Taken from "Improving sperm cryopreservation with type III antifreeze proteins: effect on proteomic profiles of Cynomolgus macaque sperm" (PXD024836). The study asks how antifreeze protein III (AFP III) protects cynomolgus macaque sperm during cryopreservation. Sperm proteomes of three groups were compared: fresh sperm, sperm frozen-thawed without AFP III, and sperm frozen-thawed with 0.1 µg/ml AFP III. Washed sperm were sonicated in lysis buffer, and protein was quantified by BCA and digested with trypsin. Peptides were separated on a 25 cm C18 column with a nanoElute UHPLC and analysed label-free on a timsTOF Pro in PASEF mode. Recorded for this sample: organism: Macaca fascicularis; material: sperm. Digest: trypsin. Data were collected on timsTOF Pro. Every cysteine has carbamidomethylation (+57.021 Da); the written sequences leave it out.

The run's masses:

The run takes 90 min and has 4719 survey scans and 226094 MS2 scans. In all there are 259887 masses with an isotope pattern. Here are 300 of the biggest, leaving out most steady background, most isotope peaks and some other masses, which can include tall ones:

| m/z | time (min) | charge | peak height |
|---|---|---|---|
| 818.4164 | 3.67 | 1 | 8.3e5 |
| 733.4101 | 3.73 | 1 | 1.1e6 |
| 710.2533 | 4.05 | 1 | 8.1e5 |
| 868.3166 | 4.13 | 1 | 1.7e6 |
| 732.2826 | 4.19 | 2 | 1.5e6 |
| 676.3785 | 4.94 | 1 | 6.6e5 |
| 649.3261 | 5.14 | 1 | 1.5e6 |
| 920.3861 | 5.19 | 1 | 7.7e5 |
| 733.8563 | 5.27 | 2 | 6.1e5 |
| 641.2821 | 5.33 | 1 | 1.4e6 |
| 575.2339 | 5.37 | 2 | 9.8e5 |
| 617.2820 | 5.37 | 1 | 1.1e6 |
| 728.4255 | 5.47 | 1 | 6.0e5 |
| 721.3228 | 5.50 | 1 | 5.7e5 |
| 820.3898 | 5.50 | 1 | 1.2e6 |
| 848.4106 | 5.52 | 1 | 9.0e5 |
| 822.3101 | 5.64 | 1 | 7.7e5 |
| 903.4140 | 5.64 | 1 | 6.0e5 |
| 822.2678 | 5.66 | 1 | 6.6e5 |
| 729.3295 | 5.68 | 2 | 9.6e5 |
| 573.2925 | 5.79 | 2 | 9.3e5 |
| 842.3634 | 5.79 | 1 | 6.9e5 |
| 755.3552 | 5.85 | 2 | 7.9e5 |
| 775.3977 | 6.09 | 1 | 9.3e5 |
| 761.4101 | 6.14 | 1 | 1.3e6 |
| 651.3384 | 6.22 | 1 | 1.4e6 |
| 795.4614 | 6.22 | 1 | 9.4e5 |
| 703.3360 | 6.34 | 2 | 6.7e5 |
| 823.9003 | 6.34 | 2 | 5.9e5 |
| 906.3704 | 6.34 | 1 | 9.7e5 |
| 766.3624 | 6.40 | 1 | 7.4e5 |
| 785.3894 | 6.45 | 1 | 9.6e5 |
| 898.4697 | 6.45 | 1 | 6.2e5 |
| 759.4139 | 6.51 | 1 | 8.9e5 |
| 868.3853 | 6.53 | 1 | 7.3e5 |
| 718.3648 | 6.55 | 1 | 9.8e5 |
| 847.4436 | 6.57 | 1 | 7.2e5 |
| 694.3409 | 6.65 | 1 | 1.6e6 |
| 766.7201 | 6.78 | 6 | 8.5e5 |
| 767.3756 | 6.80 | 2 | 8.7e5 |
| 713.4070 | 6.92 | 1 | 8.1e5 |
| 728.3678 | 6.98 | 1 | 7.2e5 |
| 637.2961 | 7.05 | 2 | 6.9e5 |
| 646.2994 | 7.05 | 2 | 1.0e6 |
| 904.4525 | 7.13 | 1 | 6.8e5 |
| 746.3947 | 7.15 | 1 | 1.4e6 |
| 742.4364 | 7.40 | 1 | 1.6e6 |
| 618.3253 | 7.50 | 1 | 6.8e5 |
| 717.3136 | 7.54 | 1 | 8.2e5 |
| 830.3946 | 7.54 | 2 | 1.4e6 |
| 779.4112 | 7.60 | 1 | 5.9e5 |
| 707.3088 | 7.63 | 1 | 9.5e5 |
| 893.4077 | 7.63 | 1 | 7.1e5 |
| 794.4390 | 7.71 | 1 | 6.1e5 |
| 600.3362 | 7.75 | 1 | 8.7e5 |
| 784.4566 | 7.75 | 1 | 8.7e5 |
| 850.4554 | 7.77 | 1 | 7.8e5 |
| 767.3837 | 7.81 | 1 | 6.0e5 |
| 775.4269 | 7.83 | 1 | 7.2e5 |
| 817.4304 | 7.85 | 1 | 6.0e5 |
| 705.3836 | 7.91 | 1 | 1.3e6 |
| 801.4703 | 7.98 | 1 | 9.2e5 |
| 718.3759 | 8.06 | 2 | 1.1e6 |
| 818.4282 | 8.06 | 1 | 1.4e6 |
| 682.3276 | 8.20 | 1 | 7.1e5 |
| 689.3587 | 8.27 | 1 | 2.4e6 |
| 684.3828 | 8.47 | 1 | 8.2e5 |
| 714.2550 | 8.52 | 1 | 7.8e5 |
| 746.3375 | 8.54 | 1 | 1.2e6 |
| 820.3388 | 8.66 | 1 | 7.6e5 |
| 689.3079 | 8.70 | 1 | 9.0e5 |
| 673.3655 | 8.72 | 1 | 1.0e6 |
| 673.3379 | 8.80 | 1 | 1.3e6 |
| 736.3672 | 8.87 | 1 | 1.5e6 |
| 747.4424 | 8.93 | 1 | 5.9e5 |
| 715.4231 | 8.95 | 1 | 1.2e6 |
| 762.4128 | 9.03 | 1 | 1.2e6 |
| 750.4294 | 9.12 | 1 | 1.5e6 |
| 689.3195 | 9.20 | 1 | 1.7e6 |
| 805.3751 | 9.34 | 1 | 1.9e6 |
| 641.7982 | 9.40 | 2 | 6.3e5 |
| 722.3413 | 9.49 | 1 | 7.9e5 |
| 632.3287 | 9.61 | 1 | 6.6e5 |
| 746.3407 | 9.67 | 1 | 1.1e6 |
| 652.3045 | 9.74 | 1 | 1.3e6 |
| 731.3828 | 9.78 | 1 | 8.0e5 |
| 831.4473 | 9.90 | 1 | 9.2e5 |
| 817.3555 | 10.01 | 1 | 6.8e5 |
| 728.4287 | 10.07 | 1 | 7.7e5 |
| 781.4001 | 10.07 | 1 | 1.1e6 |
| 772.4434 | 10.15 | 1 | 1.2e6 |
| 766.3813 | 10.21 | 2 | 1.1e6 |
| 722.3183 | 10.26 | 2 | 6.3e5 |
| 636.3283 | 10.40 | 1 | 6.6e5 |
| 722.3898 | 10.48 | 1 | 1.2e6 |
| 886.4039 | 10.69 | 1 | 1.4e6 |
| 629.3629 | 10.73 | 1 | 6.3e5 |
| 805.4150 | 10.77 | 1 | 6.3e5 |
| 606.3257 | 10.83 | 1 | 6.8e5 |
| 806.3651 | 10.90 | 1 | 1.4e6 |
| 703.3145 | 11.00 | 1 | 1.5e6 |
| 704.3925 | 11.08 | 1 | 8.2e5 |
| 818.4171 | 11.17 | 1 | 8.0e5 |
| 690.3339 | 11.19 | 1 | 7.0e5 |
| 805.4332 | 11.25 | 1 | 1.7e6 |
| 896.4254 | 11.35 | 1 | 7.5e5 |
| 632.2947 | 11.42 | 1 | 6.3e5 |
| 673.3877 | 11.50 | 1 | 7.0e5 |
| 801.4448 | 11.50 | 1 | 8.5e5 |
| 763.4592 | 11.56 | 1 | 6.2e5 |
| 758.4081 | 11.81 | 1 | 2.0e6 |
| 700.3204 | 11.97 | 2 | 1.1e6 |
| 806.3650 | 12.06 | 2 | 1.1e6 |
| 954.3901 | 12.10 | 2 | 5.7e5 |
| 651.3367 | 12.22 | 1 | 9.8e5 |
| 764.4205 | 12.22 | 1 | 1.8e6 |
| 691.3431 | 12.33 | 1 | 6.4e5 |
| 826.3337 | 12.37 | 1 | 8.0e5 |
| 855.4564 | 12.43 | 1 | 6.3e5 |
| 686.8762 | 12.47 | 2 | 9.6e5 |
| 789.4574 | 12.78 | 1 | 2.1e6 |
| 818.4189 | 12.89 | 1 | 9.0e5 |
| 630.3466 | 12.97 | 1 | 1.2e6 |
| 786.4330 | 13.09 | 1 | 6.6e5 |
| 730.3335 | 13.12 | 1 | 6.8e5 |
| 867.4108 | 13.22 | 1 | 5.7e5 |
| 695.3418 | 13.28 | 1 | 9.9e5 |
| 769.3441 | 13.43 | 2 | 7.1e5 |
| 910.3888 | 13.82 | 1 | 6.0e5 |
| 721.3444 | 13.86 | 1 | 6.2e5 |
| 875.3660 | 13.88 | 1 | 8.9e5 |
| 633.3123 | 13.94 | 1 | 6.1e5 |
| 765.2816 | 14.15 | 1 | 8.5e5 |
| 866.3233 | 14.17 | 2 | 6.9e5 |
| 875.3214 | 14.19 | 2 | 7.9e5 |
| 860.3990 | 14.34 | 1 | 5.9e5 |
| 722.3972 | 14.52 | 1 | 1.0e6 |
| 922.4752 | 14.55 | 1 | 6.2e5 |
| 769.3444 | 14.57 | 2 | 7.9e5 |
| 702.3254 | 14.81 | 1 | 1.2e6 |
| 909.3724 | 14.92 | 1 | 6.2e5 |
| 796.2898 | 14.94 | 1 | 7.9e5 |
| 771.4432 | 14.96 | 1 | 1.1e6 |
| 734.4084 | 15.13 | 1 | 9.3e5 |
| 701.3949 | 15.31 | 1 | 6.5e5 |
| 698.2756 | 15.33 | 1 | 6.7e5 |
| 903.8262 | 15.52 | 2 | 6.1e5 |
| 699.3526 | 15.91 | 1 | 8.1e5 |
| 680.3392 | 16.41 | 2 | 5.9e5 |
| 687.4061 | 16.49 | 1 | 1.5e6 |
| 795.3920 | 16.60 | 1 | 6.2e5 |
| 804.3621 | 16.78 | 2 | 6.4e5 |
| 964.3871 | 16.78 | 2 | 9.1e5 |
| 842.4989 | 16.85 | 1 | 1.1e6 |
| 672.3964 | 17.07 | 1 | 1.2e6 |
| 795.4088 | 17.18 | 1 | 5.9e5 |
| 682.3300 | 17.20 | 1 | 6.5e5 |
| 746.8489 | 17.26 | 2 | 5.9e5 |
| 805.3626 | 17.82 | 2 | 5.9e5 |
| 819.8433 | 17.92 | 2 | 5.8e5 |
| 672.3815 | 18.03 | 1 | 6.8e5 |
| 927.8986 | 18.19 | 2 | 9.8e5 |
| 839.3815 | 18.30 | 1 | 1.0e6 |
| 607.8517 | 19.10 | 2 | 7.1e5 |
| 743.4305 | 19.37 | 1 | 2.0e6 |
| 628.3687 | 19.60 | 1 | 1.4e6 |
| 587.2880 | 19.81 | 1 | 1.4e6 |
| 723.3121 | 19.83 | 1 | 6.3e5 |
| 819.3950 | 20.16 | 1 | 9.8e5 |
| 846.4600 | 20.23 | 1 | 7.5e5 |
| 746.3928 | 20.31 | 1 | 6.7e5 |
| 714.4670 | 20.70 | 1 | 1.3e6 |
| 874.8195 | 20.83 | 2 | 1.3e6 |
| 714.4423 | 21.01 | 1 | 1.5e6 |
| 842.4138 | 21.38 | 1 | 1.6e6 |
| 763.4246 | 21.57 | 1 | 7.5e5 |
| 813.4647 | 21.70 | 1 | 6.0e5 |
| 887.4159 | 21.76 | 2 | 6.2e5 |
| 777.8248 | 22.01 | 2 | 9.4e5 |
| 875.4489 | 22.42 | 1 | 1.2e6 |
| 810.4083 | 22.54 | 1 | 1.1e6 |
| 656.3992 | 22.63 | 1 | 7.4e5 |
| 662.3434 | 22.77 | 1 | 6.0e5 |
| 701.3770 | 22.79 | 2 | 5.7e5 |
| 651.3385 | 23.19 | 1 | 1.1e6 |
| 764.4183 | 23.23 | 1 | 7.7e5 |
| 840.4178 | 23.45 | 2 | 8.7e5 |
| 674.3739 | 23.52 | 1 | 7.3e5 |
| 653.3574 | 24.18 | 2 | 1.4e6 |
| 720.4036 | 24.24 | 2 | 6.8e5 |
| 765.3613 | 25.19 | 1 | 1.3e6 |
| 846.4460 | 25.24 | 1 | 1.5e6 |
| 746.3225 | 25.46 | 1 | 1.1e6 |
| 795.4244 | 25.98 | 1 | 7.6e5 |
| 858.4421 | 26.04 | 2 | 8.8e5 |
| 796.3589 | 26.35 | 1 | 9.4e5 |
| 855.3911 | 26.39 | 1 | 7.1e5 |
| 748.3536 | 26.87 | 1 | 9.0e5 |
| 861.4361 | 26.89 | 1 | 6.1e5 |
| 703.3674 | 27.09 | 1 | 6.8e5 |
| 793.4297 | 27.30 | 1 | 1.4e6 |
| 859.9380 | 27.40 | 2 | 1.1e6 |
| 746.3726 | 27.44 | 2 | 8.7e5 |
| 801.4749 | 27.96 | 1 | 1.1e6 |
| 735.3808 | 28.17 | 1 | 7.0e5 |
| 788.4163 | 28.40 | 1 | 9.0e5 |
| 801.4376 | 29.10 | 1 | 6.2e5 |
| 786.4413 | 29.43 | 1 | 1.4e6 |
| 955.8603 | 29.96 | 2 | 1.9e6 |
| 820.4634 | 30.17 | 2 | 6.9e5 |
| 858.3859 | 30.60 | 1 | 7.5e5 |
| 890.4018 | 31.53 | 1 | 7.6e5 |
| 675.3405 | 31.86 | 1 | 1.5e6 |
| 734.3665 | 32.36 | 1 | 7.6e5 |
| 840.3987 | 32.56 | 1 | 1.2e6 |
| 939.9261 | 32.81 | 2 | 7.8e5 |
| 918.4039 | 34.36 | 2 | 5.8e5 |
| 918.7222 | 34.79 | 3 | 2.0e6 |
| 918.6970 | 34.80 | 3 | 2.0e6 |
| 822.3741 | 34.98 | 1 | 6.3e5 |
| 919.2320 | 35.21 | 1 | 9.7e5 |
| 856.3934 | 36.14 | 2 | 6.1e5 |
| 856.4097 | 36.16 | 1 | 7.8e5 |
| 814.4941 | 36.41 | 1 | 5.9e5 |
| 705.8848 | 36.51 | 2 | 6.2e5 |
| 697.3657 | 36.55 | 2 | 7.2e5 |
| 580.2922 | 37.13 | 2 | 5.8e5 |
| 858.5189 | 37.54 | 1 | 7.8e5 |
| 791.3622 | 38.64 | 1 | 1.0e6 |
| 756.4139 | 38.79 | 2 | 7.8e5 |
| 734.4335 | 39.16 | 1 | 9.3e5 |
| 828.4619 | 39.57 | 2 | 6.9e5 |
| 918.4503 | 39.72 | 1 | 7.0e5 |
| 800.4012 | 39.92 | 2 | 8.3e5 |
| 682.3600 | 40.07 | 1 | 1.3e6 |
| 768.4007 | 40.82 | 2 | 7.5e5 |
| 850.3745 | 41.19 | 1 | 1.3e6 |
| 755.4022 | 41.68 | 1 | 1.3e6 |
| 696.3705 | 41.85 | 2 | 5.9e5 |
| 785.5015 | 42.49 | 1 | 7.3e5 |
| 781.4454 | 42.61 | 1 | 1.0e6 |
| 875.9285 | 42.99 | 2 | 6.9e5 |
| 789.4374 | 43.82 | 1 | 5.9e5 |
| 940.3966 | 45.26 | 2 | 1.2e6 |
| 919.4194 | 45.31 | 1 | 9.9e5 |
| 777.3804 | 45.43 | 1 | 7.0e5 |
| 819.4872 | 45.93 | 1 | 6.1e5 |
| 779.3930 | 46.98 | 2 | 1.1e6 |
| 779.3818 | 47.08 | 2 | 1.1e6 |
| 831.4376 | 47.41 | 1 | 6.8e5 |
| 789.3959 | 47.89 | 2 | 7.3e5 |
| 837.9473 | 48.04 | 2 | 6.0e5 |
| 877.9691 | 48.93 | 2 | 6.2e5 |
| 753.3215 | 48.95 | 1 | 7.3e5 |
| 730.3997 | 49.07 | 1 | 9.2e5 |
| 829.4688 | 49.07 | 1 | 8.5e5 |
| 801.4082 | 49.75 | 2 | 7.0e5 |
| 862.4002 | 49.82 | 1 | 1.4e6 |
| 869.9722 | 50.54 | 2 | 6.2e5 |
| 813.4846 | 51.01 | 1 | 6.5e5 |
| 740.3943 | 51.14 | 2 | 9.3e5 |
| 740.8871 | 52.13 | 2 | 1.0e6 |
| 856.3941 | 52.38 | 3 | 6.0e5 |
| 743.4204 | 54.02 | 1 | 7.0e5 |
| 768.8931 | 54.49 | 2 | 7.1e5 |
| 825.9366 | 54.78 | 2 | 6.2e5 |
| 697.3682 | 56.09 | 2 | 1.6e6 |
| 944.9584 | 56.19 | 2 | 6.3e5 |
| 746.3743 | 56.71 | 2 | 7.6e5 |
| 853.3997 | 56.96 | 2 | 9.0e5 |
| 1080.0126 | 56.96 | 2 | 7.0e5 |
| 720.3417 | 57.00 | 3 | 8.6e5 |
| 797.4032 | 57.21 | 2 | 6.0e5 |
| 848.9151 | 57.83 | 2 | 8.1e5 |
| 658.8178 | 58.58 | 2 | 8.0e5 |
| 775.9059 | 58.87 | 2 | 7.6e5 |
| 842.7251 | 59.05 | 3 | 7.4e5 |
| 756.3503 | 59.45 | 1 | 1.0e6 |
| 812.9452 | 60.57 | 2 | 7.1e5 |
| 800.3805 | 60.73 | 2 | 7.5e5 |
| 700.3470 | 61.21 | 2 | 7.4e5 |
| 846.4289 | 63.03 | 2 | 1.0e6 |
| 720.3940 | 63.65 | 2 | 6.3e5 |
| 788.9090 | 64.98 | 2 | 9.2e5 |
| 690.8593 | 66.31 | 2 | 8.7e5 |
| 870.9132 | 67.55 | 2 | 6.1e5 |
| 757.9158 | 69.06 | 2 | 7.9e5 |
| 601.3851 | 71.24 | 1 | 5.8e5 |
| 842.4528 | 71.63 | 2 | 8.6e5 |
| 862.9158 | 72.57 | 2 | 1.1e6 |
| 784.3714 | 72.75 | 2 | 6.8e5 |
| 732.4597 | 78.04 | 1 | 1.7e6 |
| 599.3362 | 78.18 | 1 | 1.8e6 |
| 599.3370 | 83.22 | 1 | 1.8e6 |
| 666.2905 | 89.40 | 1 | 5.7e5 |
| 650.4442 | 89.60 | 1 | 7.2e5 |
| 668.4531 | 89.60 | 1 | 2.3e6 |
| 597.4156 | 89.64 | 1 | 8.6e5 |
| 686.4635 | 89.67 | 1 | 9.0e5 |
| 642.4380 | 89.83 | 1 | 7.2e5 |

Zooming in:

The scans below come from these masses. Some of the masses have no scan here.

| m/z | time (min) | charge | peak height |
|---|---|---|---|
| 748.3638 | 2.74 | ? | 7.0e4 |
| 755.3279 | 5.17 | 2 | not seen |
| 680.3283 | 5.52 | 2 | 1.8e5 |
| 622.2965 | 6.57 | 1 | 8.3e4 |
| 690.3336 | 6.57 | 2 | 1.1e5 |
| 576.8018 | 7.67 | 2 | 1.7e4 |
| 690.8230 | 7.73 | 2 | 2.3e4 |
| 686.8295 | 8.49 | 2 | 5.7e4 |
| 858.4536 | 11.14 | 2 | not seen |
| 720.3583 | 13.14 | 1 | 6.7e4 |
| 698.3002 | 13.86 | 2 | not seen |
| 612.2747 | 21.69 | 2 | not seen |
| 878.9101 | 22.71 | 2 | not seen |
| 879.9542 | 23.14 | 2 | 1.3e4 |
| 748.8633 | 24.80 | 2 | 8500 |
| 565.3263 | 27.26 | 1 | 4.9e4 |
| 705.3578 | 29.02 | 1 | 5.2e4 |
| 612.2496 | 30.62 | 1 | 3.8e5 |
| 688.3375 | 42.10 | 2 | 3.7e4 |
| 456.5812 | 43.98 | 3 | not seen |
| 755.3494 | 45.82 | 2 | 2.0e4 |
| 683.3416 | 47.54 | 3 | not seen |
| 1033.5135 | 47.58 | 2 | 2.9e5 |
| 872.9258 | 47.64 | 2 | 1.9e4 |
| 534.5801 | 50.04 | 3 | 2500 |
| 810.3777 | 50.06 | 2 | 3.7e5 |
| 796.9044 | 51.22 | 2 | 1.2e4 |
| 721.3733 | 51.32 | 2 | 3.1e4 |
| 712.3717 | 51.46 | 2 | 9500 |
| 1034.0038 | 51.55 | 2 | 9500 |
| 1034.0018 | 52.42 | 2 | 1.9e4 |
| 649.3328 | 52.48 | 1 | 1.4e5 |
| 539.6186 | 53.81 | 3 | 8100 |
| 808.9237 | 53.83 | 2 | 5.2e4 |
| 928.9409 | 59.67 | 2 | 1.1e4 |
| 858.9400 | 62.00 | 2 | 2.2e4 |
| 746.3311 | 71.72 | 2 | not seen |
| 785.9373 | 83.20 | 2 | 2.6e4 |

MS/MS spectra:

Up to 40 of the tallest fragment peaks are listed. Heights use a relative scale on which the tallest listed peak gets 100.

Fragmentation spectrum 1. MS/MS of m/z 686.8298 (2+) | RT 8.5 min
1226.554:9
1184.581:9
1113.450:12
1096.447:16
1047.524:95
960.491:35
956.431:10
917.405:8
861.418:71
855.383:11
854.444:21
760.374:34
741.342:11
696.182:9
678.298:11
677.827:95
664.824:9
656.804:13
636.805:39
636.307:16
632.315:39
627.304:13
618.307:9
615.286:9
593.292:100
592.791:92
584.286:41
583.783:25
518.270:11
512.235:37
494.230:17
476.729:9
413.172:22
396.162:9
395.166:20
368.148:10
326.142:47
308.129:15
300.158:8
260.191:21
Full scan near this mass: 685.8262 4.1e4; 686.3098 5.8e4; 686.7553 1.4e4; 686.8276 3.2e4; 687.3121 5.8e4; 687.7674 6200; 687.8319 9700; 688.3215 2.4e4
Identified fragments: y(10)^2 M+1 at 593.292, y(9) at 1047.524, parent-H2O^2 at 677.827, y(10)^2 at 592.791, y(7) at 861.418, b(3) at 326.142, y(10)-NH3^2 at 584.286, y(5) at 632.315, b(5) at 512.235, y(8) at 960.491, y(6) at 760.374, y(10)-H2O^2 at 583.783, b(4) at 413.172, y(2) at 260.191, b(4)-H2O at 395.166, b(5)-H2O at 494.230, y(11)^2 at 636.307, b(10)-NH3 at 1096.447, b(3)-H2O at 308.129, y(11)-H2O^2 at 627.304, b(7) at 741.342, y(4) at 518.270, b(8) at 855.383, b(11) at 1226.554, y(5)-NH3 at 615.286, y(10) at 1184.581
Putative peptide: TSHSVTQNEELK
ID confidence: 99%
Other contenders: -

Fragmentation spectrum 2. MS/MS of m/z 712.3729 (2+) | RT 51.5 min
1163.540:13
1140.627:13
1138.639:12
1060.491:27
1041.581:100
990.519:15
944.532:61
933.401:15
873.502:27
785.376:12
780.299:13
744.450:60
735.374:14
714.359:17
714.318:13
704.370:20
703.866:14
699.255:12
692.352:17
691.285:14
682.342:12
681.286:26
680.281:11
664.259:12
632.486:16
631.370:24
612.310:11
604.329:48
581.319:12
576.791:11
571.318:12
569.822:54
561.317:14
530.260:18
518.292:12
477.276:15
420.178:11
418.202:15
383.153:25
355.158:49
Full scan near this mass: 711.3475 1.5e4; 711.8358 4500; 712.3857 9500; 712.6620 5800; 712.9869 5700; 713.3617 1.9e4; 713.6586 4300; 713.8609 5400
Identified fragments: y(9) at 1041.581, y(8) at 944.532, y(6) at 744.450, y(10)^2 at 569.822, a(4) at 355.158, y(11)^2 at 604.329, y(7) at 873.502, b(4) at 383.153, y(5) at 631.370, parent-NH3^2 M+1 at 704.370, y(10)-NH3^2 at 561.317, parent-NH3^2 at 703.866, y(4) at 518.292, y(10) at 1138.639, b(7) at 680.281
Putative peptide: TDS[-18.0106]PPAEILELTR
ID confidence: 70%
Other contenders: T[-18.0106]DSPPAEILELTR (10%); TD[-18.0106]SPPAEILELTR (10%)
The peaks do not settle the modification site.

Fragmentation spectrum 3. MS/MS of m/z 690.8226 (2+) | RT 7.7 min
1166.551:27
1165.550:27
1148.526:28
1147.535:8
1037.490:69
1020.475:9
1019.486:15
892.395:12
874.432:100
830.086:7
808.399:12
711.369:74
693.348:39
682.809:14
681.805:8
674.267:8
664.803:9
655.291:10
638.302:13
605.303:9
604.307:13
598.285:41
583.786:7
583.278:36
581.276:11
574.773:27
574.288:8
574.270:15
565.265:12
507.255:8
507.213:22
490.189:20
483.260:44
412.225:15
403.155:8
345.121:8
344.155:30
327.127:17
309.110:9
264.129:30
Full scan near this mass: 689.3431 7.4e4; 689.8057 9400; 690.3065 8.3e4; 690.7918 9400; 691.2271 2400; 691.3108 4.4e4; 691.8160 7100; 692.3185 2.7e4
Identified fragments: y(7) at 874.432, y(6) at 711.369, y(8) at 1037.490, y(4) at 483.260, y(5) at 598.285, y(9)^2 at 583.278, b(3) at 344.155, y(9)-NH3 at 1148.526, y(9) M+1 at 1166.551, y(9) at 1165.550, b(4) at 507.213, b(4)-NH3 at 490.189, b(3)-NH3 at 327.127, y(3) at 412.225
Putative peptide: SQQYYLN[+0.9840]AQHK
ID confidence: 99%
Other contenders: -

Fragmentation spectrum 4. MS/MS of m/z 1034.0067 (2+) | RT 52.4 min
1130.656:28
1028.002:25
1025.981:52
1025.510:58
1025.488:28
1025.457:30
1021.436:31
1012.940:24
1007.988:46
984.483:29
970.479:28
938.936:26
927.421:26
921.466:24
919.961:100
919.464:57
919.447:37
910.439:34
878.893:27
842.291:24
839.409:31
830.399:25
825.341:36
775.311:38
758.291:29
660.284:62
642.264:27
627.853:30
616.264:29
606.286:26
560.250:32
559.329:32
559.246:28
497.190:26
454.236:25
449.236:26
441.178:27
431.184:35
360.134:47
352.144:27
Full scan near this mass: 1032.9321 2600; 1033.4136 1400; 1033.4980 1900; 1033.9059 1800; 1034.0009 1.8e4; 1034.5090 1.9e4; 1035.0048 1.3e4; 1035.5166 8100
Identified fragments: none made
Putative peptide: none found

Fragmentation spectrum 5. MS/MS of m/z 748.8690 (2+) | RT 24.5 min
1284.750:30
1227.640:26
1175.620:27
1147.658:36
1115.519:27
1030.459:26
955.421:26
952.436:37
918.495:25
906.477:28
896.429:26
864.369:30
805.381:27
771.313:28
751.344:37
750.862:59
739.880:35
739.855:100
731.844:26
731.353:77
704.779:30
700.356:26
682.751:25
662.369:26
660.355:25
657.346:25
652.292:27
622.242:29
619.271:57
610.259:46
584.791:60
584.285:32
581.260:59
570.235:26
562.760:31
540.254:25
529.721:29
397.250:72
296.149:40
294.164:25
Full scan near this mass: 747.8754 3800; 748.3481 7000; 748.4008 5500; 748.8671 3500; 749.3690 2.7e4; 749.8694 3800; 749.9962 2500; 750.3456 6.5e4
Identified fragments: parent-H2O^2 at 739.855, y(3) at 397.250, b(5) at 581.260, b(10)^2 at 619.271, b(10)-H2O^2 at 610.259, y(9)^2 at 584.285, b(6) at 652.292
Putative peptide: ETVHNAFWDHLK
ID confidence: 80%
Other contenders: anything else (20%)

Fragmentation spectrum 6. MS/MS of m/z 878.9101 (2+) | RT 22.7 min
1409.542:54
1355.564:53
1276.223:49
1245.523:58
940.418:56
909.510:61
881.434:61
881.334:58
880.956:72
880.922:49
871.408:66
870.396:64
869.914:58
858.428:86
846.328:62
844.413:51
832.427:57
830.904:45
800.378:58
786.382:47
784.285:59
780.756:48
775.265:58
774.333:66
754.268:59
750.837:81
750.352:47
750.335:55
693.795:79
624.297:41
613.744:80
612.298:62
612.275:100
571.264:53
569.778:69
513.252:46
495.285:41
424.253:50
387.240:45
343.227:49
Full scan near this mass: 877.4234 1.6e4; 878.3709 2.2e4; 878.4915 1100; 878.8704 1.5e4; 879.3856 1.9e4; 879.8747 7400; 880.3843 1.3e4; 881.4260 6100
Identified fragments: y(13)^2 at 693.795, parent-NH3^2 at 870.396, y(6) at 612.298, parent-H2O^2 at 869.914, b(5)-H2O at 424.253, y(14)^2 at 750.352, b(6)-H2O at 495.285
Putative peptide: ASVLAADTQQCGDGVHK
ID confidence: 45%
Other contenders: anything else (55%)

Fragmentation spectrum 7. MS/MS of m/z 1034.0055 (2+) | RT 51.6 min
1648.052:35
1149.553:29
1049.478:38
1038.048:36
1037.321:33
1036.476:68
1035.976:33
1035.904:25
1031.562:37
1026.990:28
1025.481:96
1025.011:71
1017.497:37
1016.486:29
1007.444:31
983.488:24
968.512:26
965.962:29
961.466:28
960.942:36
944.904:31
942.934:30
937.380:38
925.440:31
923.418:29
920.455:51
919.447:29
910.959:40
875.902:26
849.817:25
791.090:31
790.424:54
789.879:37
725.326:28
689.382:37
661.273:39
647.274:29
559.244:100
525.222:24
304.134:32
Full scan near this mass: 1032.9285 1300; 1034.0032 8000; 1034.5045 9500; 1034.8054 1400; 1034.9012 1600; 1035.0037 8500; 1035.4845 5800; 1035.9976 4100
Identified fragments: none made
Putative peptide: not identified

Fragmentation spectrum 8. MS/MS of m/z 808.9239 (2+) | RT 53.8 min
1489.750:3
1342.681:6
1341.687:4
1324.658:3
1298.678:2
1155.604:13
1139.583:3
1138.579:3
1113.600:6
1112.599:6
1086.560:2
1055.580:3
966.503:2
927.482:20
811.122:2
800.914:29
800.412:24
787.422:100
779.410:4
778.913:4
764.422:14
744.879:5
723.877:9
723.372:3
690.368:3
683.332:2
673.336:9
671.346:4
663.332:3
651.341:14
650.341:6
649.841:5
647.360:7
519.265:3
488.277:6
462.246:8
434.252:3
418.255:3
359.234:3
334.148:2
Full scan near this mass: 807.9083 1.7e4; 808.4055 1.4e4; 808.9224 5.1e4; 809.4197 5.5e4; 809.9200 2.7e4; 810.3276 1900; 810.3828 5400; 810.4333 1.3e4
Identified fragments: parent-NH3^2 M+1 at 800.914, parent-NH3^2 at 800.412, y(7) at 927.482, y(5) at 651.341, y(6) at 764.422, y(9) at 1155.604, b(5)-NH3 at 673.336, b(3) at 462.246, y(4) at 488.277, y(10) M+1 at 1342.681, y(11)^2 at 744.879, y(10)^2 at 671.346, y(10) at 1341.687, a(3) at 434.252, b(5) at 690.368, b(4) at 519.265, y(9)-NH3 M+1 at 1139.583, y(3) at 359.234, y(9)-NH3 at 1138.579, y(10)-NH3 at 1324.658, b(7) at 966.503
Putative peptide: KFWGK[+43.0058]YLYEIAR
ID confidence: 75%
Other contenders: anything else (25%)

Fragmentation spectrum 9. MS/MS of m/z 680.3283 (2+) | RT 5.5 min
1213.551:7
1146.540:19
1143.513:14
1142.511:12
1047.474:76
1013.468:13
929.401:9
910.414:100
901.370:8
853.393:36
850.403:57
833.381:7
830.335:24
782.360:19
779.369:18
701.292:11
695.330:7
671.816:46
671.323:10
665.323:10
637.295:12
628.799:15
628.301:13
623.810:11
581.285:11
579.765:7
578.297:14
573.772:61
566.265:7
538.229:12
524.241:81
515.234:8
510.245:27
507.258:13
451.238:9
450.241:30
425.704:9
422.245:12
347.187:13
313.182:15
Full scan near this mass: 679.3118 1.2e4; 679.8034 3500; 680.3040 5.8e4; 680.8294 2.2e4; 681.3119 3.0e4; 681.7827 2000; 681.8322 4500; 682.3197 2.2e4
Identified fragments: y(9) at 910.414, y(10)^2 at 524.241, y(10) at 1047.474, y(11)^2 at 573.772, b(9) at 850.403, parent-NH3^2 at 671.816, y(8) at 853.393, b(4) at 450.241, y(4) at 510.245, y(7) at 782.360, y(11) at 1146.540, b(8) at 779.369, b(3) at 313.182, b(6) at 578.297, b(11) M+1 at 1143.513, b(5) at 507.258, b(10) at 1013.468, y(3) at 347.187, a(4) at 422.245, b(11) at 1142.511, y(5) at 581.285, parent-H2O^2 at 671.323, b(7) at 665.323, b(9)^2 at 425.704, y(10)-H2O^2 at 515.234, b(12) at 1213.551, y(6) at 695.330, b(9)-NH3 at 833.381
Putative peptide: NVVHGASNAYEAK
ID confidence: 99%
Other contenders: -

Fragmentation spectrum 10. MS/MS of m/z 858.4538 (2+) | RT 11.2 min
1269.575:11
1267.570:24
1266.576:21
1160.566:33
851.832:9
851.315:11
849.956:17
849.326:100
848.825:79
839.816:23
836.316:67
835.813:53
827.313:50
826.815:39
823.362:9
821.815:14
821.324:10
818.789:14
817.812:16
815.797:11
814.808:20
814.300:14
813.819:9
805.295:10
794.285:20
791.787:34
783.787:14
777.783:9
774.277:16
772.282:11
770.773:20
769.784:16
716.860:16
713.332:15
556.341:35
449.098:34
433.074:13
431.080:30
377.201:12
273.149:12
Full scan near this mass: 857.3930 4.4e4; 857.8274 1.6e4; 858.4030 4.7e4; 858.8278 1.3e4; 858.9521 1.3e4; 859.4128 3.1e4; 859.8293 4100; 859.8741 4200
Identified fragments: b(6) at 556.341, y(12) at 1160.566, parent-NH3^2 at 849.956, y(15)^2 at 716.860, y(3) at 377.201
Putative peptide: ALVSGKPAESSAVAATEK
ID confidence: 60%
Other contenders: anything else (40%)

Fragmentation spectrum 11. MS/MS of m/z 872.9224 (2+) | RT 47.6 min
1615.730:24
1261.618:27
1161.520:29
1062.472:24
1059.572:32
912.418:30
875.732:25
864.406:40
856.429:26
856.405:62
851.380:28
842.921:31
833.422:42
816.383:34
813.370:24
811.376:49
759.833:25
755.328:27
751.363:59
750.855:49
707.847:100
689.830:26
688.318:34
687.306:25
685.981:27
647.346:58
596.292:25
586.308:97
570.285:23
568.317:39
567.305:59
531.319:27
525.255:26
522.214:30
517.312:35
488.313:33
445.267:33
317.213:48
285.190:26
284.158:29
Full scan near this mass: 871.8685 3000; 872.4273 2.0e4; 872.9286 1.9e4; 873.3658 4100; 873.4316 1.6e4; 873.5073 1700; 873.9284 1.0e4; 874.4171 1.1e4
Identified fragments: y(14)^2 M+1 at 751.363, y(7) at 647.346, y(14)^2 at 750.855, b(7) at 811.376, y(3) at 317.213, y(8) at 833.422, parent-NH3^2 at 864.406, y(8)-NH3 at 816.383, y(5) at 445.267, b(8) at 912.418
Putative peptide: MLSHDNITWMAGAVAK
ID confidence: 80%
Other contenders: anything else (20%)

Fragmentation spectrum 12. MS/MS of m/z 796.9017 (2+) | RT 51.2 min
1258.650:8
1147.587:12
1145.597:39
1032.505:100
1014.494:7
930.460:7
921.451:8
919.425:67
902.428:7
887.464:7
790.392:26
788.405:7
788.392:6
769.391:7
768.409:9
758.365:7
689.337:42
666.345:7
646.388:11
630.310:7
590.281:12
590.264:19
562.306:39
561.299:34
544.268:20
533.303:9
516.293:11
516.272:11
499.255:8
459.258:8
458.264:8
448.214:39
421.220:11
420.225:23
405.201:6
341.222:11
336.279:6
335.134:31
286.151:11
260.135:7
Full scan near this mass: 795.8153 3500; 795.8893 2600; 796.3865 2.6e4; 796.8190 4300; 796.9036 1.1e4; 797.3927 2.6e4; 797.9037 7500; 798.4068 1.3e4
Identified fragments: y(9) at 1032.505, y(8) at 919.425, y(6) at 689.337, b(4) at 448.214, y(10) at 1145.597, b(5) at 561.299, b(3) at 335.134, y(7) at 790.392, a(4) at 420.225, b(5)-NH3 at 544.268, y(5) at 590.281, a(5) at 533.303, y(13)^2 at 768.409, parent-NH3^2 at 788.405, b(8)-NH3 at 887.464, y(9)-H2O at 1014.494, y(3) at 405.201
Putative peptide: GYNLILETVNAEEK
ID confidence: 99%
Other contenders: -

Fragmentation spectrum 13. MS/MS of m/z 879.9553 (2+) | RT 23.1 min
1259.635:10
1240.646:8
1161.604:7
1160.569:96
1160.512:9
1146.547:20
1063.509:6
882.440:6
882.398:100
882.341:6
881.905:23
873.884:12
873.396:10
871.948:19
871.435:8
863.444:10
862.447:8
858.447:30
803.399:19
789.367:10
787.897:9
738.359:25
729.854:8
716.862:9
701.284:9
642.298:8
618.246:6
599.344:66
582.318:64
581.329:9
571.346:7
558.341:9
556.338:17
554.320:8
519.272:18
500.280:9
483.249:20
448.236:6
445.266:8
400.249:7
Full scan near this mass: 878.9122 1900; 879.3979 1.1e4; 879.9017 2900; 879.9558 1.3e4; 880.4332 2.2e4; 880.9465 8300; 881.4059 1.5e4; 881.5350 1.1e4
Identified fragments: y(12) at 1160.569, b(6) at 599.344, b(6)-NH3 at 582.318, y(15)^2 at 738.359, b(10)-H2O^2 at 483.249, y(5) at 519.272, y(9) at 863.444, y(16)^2 at 787.897, b(6)-H2O at 581.329, b(13) at 1240.646, parent-NH3^2 at 871.435, y(15)-NH3^2 at 729.854, y(4) at 448.236, y(11) at 1063.509
Putative peptide: ALVSGK[+43.0058]PAESSAVAATEK
ID confidence: 40%
Other contenders: anything else (60%)

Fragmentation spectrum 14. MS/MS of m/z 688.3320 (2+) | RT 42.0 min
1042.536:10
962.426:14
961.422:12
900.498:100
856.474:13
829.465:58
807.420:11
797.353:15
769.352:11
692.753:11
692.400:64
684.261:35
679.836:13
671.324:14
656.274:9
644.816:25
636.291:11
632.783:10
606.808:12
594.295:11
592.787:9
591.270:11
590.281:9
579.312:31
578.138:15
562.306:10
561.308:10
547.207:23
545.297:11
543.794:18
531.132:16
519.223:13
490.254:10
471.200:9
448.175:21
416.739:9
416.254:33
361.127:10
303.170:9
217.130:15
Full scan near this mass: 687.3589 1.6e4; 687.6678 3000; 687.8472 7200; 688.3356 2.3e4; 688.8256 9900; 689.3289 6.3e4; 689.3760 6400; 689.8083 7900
Identified fragments: y(7) at 900.498, y(5) at 692.400, y(6) at 829.465, b(6) at 684.261, y(3) at 416.254, y(4) at 579.312, y(10)^2 at 644.816, b(5) at 547.207, y(8)^2 at 543.794, b(7) at 797.353, parent-NH3^2 at 679.836, a(7) at 769.352, y(4)-NH3 at 562.306, y(4)-H2O at 561.308, y(2) at 303.170, a(6) at 656.274, y(9)-NH3^2 at 592.787
Putative peptide: SSDWAHLYLQR
ID confidence: 99%
Other contenders: -

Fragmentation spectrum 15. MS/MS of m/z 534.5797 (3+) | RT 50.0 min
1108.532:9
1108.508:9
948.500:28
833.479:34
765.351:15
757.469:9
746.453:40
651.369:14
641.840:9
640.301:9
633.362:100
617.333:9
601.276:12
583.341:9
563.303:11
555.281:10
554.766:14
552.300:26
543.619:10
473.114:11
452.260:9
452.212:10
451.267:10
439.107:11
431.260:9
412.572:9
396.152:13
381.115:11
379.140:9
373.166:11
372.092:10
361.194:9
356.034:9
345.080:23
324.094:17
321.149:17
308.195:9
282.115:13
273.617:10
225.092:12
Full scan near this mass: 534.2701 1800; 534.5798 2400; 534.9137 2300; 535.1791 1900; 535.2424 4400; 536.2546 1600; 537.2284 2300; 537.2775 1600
Identified fragments: y(5)-H2O at 633.362, y(6)-H2O at 746.453, y(7) at 833.479, y(8) at 948.500, y(4) at 552.300, int(CDS[-18.0106]) at 345.080, b(2) at 324.094, y(2)-NH3 at 321.149, y(9)^2 at 554.766, y(5) at 651.369, b(3) at 381.115, y(3) at 451.267, y(9) at 1108.532
Putative peptide: YCGLCDS[-18.0106]IVTIYR
ID confidence: 50%
Other contenders: YCGLCDSIVT[-18.0106]IYR (15%); anything else (35%)
The peaks do not settle the modification site.

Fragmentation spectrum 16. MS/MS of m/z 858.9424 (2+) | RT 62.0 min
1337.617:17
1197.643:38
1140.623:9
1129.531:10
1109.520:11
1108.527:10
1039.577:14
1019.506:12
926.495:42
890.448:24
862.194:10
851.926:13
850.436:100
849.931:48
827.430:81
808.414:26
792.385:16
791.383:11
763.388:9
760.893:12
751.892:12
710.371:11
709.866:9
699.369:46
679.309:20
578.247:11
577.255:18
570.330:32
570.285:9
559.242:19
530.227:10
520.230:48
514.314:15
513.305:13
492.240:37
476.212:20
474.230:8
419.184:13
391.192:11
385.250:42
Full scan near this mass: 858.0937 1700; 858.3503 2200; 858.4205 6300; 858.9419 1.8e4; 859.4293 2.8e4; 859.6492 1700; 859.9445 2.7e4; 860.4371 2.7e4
Identified fragments: y(8) at 827.430, parent-H2O^2 at 849.931, b(5) at 520.230, y(7) at 699.369, y(9) at 926.495, y(3) at 385.250, y(12) at 1197.643, a(5) at 492.240, y(6) at 570.330, y(16)^2 at 808.414, b(9) at 890.448, int(PTGYG) at 476.212, b(6)-H2O at 559.242, b(6) at 577.255, y(10) at 1039.577, int(PTGY) at 419.184, y(5) at 513.305, b(8) at 791.383, b(11)-H2O at 1129.531, y(11) at 1140.623, a(8) at 763.388
Putative peptide: TPTGYGTLVQEGGAPIR
ID confidence: 99%
Other contenders: -

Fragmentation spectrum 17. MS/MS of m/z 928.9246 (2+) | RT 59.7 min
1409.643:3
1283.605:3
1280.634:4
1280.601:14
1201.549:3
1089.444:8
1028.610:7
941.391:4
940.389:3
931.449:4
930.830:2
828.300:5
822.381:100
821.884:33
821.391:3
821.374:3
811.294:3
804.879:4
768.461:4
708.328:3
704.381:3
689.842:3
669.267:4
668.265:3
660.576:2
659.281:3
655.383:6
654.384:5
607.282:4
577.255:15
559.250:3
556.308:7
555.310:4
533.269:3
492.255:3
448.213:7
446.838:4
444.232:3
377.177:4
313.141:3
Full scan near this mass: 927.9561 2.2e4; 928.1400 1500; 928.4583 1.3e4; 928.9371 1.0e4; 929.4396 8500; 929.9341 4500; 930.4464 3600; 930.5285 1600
Identified fragments: b(5) at 577.255, y(11) at 1280.601, b(4) at 448.213, y(5) at 607.282, b(3) at 377.177, y(14)^2 at 804.879, y(12) at 1409.643, y(4) at 492.255, b(5)-H2O at 559.250
Putative peptide: TFQAEPCAFVVDMSVR
ID confidence: 90%
Other contenders: -

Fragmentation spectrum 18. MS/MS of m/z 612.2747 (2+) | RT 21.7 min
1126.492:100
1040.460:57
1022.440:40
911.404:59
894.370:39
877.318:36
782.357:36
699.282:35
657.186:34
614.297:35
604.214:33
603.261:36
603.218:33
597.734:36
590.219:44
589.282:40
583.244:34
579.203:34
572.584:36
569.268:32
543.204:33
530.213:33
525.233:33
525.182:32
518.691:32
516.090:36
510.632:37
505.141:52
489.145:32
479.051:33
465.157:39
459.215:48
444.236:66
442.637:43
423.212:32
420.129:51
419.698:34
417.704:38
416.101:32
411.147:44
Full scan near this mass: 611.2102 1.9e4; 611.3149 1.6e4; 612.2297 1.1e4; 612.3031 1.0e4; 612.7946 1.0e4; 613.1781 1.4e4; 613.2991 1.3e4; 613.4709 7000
Identified fragments: y(9) at 1126.492, y(7) at 911.404, y(8)-NH3 at 1022.440, y(7)-NH3 at 894.370, y(6) at 782.357, b(6) at 699.282
Putative peptide: PSQEQEYSQK
ID confidence: 75%
Other contenders: anything else (25%)

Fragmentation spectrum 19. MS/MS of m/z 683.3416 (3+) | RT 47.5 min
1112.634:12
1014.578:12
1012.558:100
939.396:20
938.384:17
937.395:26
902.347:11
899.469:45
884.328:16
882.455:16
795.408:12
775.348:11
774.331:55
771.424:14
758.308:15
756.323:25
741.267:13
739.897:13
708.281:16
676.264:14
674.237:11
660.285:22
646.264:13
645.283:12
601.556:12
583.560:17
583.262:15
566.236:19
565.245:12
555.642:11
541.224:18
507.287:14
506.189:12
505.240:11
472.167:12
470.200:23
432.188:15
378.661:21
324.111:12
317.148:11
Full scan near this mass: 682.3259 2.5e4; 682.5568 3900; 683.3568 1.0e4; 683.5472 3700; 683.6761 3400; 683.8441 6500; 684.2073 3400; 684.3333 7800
Identified fragments: y(9) at 1012.558, b(8) at 774.331, y(8) at 899.469, b(9) at 937.395, b(8)-H2O at 756.323, b(7) at 660.285, b(6)-H2O at 541.224, y(8)-NH3 at 882.455, y(7) at 771.424
Putative peptide: TQGGSQTNYVLQT[-18.0106]EELVAK
ID confidence: 15%
Other contenders: TQGGSQTNYVLQTEE[-18.0106]LVAK (10%); TQGGSQTNYVLQTE[-18.0106]ELVAK (10%); anything else (65%)
The peaks do not settle the modification site.

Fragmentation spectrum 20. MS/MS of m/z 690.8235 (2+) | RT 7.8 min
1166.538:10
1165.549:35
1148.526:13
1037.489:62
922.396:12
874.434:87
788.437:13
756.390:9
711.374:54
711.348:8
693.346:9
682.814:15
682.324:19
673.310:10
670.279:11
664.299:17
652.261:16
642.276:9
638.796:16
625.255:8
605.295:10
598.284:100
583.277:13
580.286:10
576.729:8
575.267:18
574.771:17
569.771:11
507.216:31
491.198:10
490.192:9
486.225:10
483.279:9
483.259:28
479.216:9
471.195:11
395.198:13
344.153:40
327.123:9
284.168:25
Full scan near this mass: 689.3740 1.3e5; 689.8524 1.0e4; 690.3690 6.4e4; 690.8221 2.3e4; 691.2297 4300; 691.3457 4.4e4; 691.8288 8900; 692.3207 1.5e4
The same precursor as scan 3 and at about the same time. Recurring here: scan 3's b(4), y(4), y(5), y(6), y(7), y(8), y(9) and y(9)^2.
Identified fragments: y(5) at 598.284, y(7) at 874.434, y(8) at 1037.489, y(6) at 711.374, b(3) at 344.153, y(9) at 1165.549, b(4) at 507.216, y(4) at 483.259, y(2) at 284.168, parent-NH3^2 at 682.324, y(9)-NH3^2 M+1 at 575.267, y(9)-NH3^2 at 574.771, b(5)-H2O at 652.261, y(10)-NH3^2 at 638.796, y(9)^2 at 583.277, y(9)-NH3 at 1148.526, y(3)-NH3 at 395.198, b(5) at 670.279, a(5) at 642.276, b(4)-NH3 at 490.192, a(4) at 479.216, b(3)-NH3 at 327.123
Putative peptide: SQQYYLN[+0.9840]AQHK
ID confidence: 98%
Other contenders: -

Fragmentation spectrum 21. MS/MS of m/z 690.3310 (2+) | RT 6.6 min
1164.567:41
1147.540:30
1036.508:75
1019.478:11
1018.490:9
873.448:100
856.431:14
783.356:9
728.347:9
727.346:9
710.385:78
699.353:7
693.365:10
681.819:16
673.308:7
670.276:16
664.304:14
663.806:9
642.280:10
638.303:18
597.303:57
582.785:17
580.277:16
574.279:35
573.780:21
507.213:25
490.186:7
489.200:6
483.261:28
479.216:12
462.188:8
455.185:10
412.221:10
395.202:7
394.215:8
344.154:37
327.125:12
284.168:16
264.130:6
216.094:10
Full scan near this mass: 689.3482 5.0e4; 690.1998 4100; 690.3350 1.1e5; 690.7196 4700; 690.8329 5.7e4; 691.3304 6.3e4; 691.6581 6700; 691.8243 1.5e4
Against scan 3, this peptide measures about 0.98 Da lighter. The peaks in common include scan 3's b(3), b(4), y(3) and y(4). Shifted by that mass: that scan's y(5) to 597.303, y(6) to 710.385, y(7) to 873.448, y(8) to 1036.508, y(9) to 1164.567.
Identified fragments: y(7) at 873.448, y(6) at 710.385, y(8) at 1036.508, y(5) at 597.303, y(9) at 1164.567, b(3) at 344.154, y(9)-NH3^2 at 574.279, y(9)-NH3 at 1147.540, y(4) at 483.261, b(4) at 507.213, y(10)-NH3^2 at 638.303, y(9)^2 at 582.785, y(2) at 284.168, parent-NH3^2 at 681.819, b(5) at 670.276, y(5)-NH3 at 580.277, b(3)-NH3 at 327.125, a(4) at 479.216, y(8)-NH3 at 1019.478, b(2) at 216.094, y(3) at 412.221, y(6)-NH3 at 693.365, int(QYY) at 455.185, a(5) at 642.280, b(6) at 783.356, y(3)-H2O at 394.215, y(3)-NH3 at 395.202, b(4)-NH3 at 490.186, b(4)-H2O at 489.200
Putative peptide: SQQYYLNAQHK
ID confidence: 99%
Other contenders: -

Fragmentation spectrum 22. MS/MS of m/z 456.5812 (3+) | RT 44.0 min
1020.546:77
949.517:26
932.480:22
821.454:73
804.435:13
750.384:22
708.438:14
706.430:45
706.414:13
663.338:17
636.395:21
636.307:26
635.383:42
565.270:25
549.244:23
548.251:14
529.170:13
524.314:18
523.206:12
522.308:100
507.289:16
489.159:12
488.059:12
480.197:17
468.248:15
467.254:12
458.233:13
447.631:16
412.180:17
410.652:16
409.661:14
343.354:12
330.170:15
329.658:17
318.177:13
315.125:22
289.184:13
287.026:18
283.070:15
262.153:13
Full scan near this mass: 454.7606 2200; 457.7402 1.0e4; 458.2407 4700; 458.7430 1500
Identified fragments: y(4) at 522.308, y(9) at 1020.546, y(7) at 821.454, y(6) at 706.430, y(5) at 635.383, y(8) at 949.517, y(8)-NH3 at 932.480, int(AQD) at 315.125, y(7)-NH3 at 804.435
Putative peptide: FSIAQDALHIPR
ID confidence: 90%
Other contenders: -

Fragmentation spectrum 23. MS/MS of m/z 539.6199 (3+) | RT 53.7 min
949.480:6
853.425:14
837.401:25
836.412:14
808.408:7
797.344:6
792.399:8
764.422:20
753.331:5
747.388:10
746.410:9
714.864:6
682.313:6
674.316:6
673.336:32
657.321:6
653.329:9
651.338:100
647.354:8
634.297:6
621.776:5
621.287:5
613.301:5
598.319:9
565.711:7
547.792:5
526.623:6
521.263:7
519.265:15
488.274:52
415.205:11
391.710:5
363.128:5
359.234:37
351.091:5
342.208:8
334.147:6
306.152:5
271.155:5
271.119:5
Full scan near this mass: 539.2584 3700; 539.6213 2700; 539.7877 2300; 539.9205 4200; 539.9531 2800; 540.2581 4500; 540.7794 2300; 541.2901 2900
Identified fragments: y(5) at 651.338, y(4) at 488.274, y(3) at 359.234, b(5)-NH3 at 673.336, y(6) at 764.422, b(4) at 519.265, b(6) at 853.425, int(WGK[+43.0058]) at 415.205, y(6)-NH3 at 747.388, y(6)-H2O at 746.410, y(3)-NH3 at 342.208, b(7)-NH3 at 949.480
Putative peptide: KFWGK[+43.0058]YLYEIAR
ID confidence: 35%
Other contenders: anything else (65%)

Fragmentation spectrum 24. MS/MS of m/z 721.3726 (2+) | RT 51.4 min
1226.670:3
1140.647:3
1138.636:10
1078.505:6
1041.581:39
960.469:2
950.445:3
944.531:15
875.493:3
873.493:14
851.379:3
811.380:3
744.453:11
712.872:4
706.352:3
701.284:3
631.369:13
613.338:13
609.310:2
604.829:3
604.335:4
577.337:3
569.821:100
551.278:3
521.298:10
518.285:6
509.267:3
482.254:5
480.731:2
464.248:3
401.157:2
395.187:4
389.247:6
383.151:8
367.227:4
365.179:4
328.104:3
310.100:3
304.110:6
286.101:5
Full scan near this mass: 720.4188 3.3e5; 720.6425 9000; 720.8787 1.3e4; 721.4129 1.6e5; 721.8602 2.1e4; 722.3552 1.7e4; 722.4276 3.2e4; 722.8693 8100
Identified fragments: y(10)^2 at 569.821, y(9) at 1041.581, y(8) at 944.531, y(7) at 873.493, y(11)^2 at 613.338, y(5) at 631.369, y(6) at 744.453, y(10) at 1138.636, y(9)^2 at 521.298, b(4)-H2O at 383.151, y(3) at 389.247, b(3) at 304.110, y(4) at 518.285, b(3)-H2O at 286.101, int(PPAE) at 395.187, y(11)-H2O^2 at 604.335, y(11)-NH3^2 at 604.829, b(8) at 811.380, b(4) at 401.157
Putative peptide: TDSPPAEILELTR
ID confidence: 99%
Other contenders: -

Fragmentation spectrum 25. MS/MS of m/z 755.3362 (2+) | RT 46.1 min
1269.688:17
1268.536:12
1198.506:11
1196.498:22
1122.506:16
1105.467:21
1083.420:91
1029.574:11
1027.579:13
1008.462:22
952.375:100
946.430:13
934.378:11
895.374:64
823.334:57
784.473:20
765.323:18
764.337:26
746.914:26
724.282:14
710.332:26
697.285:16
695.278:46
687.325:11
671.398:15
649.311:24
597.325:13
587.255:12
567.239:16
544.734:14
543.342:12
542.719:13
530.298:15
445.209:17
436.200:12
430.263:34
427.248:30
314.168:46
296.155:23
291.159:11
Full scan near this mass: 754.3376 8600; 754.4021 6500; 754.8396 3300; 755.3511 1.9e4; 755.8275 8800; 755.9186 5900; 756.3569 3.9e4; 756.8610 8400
Identified fragments: y(7) at 952.375, y(8) at 1083.420, y(6) at 823.334, y(5) at 695.278, b(3) at 314.168, b(4) at 427.248, b(3)-H2O at 296.155, y(9) at 1196.498, int(ALME) at 445.209, b(6) at 687.325
Putative peptide: ELALMEQEMMER
ID confidence: 90%
Other contenders: -
Likely interfering peptide: QILENELQIPVSK/2 at m/z 755.92, with y(4) at 430.263, y(5) at 543.342, y(6) at 671.398, y(11) at 1269.688

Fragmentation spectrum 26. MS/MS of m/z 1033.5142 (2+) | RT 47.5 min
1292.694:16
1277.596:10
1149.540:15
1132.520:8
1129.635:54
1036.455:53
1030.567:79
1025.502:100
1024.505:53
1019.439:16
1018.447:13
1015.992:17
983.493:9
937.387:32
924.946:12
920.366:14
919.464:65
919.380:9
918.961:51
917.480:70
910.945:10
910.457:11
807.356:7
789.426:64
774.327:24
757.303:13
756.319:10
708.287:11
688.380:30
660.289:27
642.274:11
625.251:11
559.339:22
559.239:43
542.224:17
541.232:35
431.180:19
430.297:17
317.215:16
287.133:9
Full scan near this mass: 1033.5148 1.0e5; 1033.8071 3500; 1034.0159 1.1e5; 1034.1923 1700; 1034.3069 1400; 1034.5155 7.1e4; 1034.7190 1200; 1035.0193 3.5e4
Identified fragments: y(9) at 1030.567, y(8) at 917.480, y(17)^2 M+1 at 919.464, y(7) at 789.426, y(10) at 1129.635, parent-H2O^2 at 1024.505, b(10) at 1036.455, y(17)^2 at 918.961, b(6) at 559.239, b(6)-H2O at 541.232, b(9) at 937.387, y(6) at 688.380, b(7) at 660.289, b(8) at 774.327, y(5) at 559.339, b(5) at 431.180, y(4) at 430.297, y(3) at 317.215, y(11) at 1292.694, b(10)-NH3 at 1019.439, b(11) at 1149.540, b(9)-NH3 at 920.366, b(8)-NH3 at 757.303, b(10)-H2O at 1018.447, b(7)-H2O at 642.274, b(8)-H2O at 756.319, b(12) at 1277.596, b(3) at 287.133, b(9)-H2O at 919.380, b(11)-NH3 at 1132.520
Putative peptide: TQGGSQTNYVLQTEELVAK
ID confidence: 99%
Other contenders: -

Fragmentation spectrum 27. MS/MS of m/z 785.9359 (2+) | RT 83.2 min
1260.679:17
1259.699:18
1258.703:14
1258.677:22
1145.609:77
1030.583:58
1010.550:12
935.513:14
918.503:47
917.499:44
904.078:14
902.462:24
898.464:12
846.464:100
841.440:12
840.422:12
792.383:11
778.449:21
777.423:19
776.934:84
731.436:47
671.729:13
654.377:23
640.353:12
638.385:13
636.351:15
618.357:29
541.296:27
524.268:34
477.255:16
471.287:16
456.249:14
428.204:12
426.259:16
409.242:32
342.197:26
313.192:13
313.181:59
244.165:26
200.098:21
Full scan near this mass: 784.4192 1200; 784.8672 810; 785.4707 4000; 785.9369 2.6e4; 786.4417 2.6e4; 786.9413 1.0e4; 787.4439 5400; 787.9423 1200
Identified fragments: y(7) at 846.464, parent-H2O^2 at 776.934, y(10) at 1145.609, b(3) at 313.181, y(9) at 1030.583, y(8) M+1 at 918.503, y(6) at 731.436, y(8) at 917.499, b(5)-NH3 at 524.268, b(4)-NH3 at 409.242, y(5) at 618.357, b(5) at 541.296, int(LLD) at 342.197, y(2) at 244.165, b(6) at 654.377, b(2) at 200.098, parent-NH3^2 at 777.423, y(11) M+1 at 1259.699, y(4) at 471.287, b(9)-H2O at 935.513, y(11) at 1258.703
Putative peptide: QALLDLADLFQVPK
ID confidence: 99%
Other contenders: -

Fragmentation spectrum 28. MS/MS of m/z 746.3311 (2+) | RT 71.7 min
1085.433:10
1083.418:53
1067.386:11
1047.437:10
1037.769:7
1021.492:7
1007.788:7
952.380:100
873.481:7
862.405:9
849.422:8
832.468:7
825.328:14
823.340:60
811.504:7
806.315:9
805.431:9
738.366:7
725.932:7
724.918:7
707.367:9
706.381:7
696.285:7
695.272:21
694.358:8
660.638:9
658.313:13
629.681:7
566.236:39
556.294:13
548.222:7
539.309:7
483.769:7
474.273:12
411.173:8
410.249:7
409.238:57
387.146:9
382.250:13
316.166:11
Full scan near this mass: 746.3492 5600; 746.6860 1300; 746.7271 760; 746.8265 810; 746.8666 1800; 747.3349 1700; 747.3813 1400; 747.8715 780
Identified fragments: y(7) at 952.380, y(6) at 823.340, b(4) at 409.238, y(8) at 1083.418, y(4) at 566.236, y(5) at 695.272, int(ALM) at 316.166, y(6)-NH3 at 806.315, int(EQE) at 387.146, y(4)-H2O at 548.222
Putative peptide: [-18.0106]-ELALMEQEMMER
ID confidence: 40%
Other contenders: anything else (60%)

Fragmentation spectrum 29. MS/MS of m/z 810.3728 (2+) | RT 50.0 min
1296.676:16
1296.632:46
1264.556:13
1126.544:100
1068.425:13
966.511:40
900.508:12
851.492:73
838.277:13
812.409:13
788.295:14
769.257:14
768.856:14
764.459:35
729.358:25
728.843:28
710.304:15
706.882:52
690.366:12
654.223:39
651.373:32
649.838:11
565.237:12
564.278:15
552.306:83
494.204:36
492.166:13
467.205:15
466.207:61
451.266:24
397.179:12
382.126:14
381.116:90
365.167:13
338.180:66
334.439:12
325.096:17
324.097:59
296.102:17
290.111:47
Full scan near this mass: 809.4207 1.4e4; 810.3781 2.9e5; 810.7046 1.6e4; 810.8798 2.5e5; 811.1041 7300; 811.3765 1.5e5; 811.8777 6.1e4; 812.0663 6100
Identified fragments: y(9) at 1126.544, b(3) at 381.116, y(4) at 552.306, y(7) at 851.492, y(2) at 338.180, a(4) at 466.207, b(2) at 324.097, y(8) at 966.511, b(5) at 654.223, b(4) at 494.204, y(6) at 764.459, y(5) at 651.373, y(12)^2 at 728.843, y(3) at 451.266, a(2) at 296.102, y(11) at 1296.676, b(6) at 769.257, b(11)-H2O at 1264.556, b(9) at 1068.425, b(7)-H2O at 838.277
Putative peptide: YCGLCDSIVTIYR
ID confidence: 99%
Other contenders: -

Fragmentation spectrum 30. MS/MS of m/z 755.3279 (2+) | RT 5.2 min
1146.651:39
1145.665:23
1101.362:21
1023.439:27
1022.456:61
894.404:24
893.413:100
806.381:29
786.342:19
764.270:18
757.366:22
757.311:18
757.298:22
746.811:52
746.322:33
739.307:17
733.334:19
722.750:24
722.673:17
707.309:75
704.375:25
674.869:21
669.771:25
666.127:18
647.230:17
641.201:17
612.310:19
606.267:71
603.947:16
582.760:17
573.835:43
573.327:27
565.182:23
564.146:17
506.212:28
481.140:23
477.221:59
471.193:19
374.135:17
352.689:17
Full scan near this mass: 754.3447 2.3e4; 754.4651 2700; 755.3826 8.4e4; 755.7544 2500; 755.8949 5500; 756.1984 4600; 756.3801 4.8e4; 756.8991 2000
Identified fragments: y(8) at 893.413, y(6) at 707.309, y(5) at 606.267, y(9) at 1022.456, y(4) at 477.221, parent-NH3^2 at 746.811, parent-H2O^2 at 746.322, y(7) at 806.381
Putative peptide: TGNSQESVTEQDSK
ID confidence: 90%
Other contenders: -

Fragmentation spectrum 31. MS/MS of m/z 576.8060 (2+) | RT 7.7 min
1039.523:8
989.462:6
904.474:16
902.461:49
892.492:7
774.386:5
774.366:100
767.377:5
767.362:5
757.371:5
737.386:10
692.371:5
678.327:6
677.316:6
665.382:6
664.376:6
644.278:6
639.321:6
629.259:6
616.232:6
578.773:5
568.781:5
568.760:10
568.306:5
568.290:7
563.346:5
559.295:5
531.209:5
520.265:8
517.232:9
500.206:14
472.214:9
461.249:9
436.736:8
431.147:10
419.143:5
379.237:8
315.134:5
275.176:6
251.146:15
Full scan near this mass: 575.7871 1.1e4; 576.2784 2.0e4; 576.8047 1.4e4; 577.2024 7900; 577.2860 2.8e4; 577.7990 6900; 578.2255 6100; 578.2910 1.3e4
Identified fragments: y(7) at 902.461, b(2) at 251.146, int(PTDW) at 500.206, y(3) at 461.249, y(8)^2 at 520.265, b(3) at 379.237, y(8) at 1039.523, b(8)-NH3 at 989.462, y(2) at 275.176, a(6) at 664.376, y(5) at 677.316, y(6) at 774.386, parent-NH3^2 at 568.306, b(6) at 692.371
Putative peptide: LHKPTDWQK
ID confidence: 99%
Other contenders: -

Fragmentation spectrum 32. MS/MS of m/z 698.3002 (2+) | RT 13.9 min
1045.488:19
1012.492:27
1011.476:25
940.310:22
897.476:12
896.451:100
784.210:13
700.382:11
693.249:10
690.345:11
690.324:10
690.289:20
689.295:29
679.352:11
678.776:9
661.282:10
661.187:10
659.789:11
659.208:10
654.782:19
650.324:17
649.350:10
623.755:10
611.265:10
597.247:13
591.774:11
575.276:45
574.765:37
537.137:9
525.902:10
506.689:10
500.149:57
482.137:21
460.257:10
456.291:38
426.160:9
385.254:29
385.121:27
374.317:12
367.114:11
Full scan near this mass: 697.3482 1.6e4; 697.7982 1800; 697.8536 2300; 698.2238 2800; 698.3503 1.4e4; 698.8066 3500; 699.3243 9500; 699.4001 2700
Identified fragments: y(8) at 896.451, b(4) at 500.149, y(4) at 456.291, y(10)^2 at 574.765, y(3) at 385.254, parent-H2O^2 at 689.295, b(3) at 385.121, y(9) at 1011.476, b(8) at 940.310, b(4)-H2O at 482.137, y(11)^2 at 654.782, b(3)-H2O at 367.114, b(6)-H2O at 693.249
Putative peptide: SCHDPNNDAPLR
ID confidence: 99%
Other contenders: -

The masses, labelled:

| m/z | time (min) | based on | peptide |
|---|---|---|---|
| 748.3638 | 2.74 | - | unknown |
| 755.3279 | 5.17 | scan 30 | TGNSQESVTEQDSK |
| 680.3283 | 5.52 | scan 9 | NVVHGASNAYEAK |
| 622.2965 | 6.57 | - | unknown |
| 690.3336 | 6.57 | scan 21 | SQQYYLNAQHK |
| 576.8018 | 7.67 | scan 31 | LHKPTDWQK |
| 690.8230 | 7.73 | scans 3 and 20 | SQQYYLN[+0.9840]AQHK |
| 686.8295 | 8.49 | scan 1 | TSHSVTQNEELK |
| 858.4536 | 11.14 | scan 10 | ALVSGKPAESSAVAATEK (uncertain) |
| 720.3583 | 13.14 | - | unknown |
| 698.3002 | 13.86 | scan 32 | SCHDPNNDAPLR |
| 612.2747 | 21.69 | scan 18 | PSQEQEYSQK (uncertain) |
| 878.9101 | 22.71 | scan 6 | ASVLAADTQQCGDGVHK (only a guess) |
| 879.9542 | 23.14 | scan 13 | ALVSGK[+43.0058]PAESSAVAATEK (only a guess) |
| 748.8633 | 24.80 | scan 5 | ETVHNAFWDHLK (uncertain) |
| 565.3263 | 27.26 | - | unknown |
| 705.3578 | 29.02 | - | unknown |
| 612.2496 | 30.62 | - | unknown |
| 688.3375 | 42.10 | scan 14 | SSDWAHLYLQR |
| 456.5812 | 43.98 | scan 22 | FSIAQDALHIPR |
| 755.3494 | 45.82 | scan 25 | ELALMEQEMMER |
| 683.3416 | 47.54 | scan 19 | TQGGSQTNYVLQT[-18.0106]EELVAK (only a guess) |
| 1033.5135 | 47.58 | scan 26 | TQGGSQTNYVLQTEELVAK |
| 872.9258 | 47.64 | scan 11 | MLSHDNITWMAGAVAK (uncertain) |
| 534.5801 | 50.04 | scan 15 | YCGLCDS[-18.0106]IVTIYR (uncertain) |
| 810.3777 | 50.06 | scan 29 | YCGLCDSIVTIYR |
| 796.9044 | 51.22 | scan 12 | GYNLILETVNAEEK |
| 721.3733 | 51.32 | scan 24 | TDSPPAEILELTR |
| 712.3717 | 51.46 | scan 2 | TDS[-18.0106]PPAEILELTR (site uncertain) |
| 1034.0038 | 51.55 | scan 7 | unknown |
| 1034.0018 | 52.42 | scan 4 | unknown |
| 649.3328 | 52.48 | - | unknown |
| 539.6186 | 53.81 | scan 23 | KFWGK[+43.0058]YLYEIAR (only a guess) |
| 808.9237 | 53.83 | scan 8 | KFWGK[+43.0058]YLYEIAR (uncertain) |
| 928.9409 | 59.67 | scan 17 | TFQAEPCAFVVDMSVR |
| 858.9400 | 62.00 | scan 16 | TPTGYGTLVQEGGAPIR |
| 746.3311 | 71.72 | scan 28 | [-18.0106]-ELALMEQEMMER (only a guess) |
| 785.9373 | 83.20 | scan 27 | QALLDLADLFQVPK |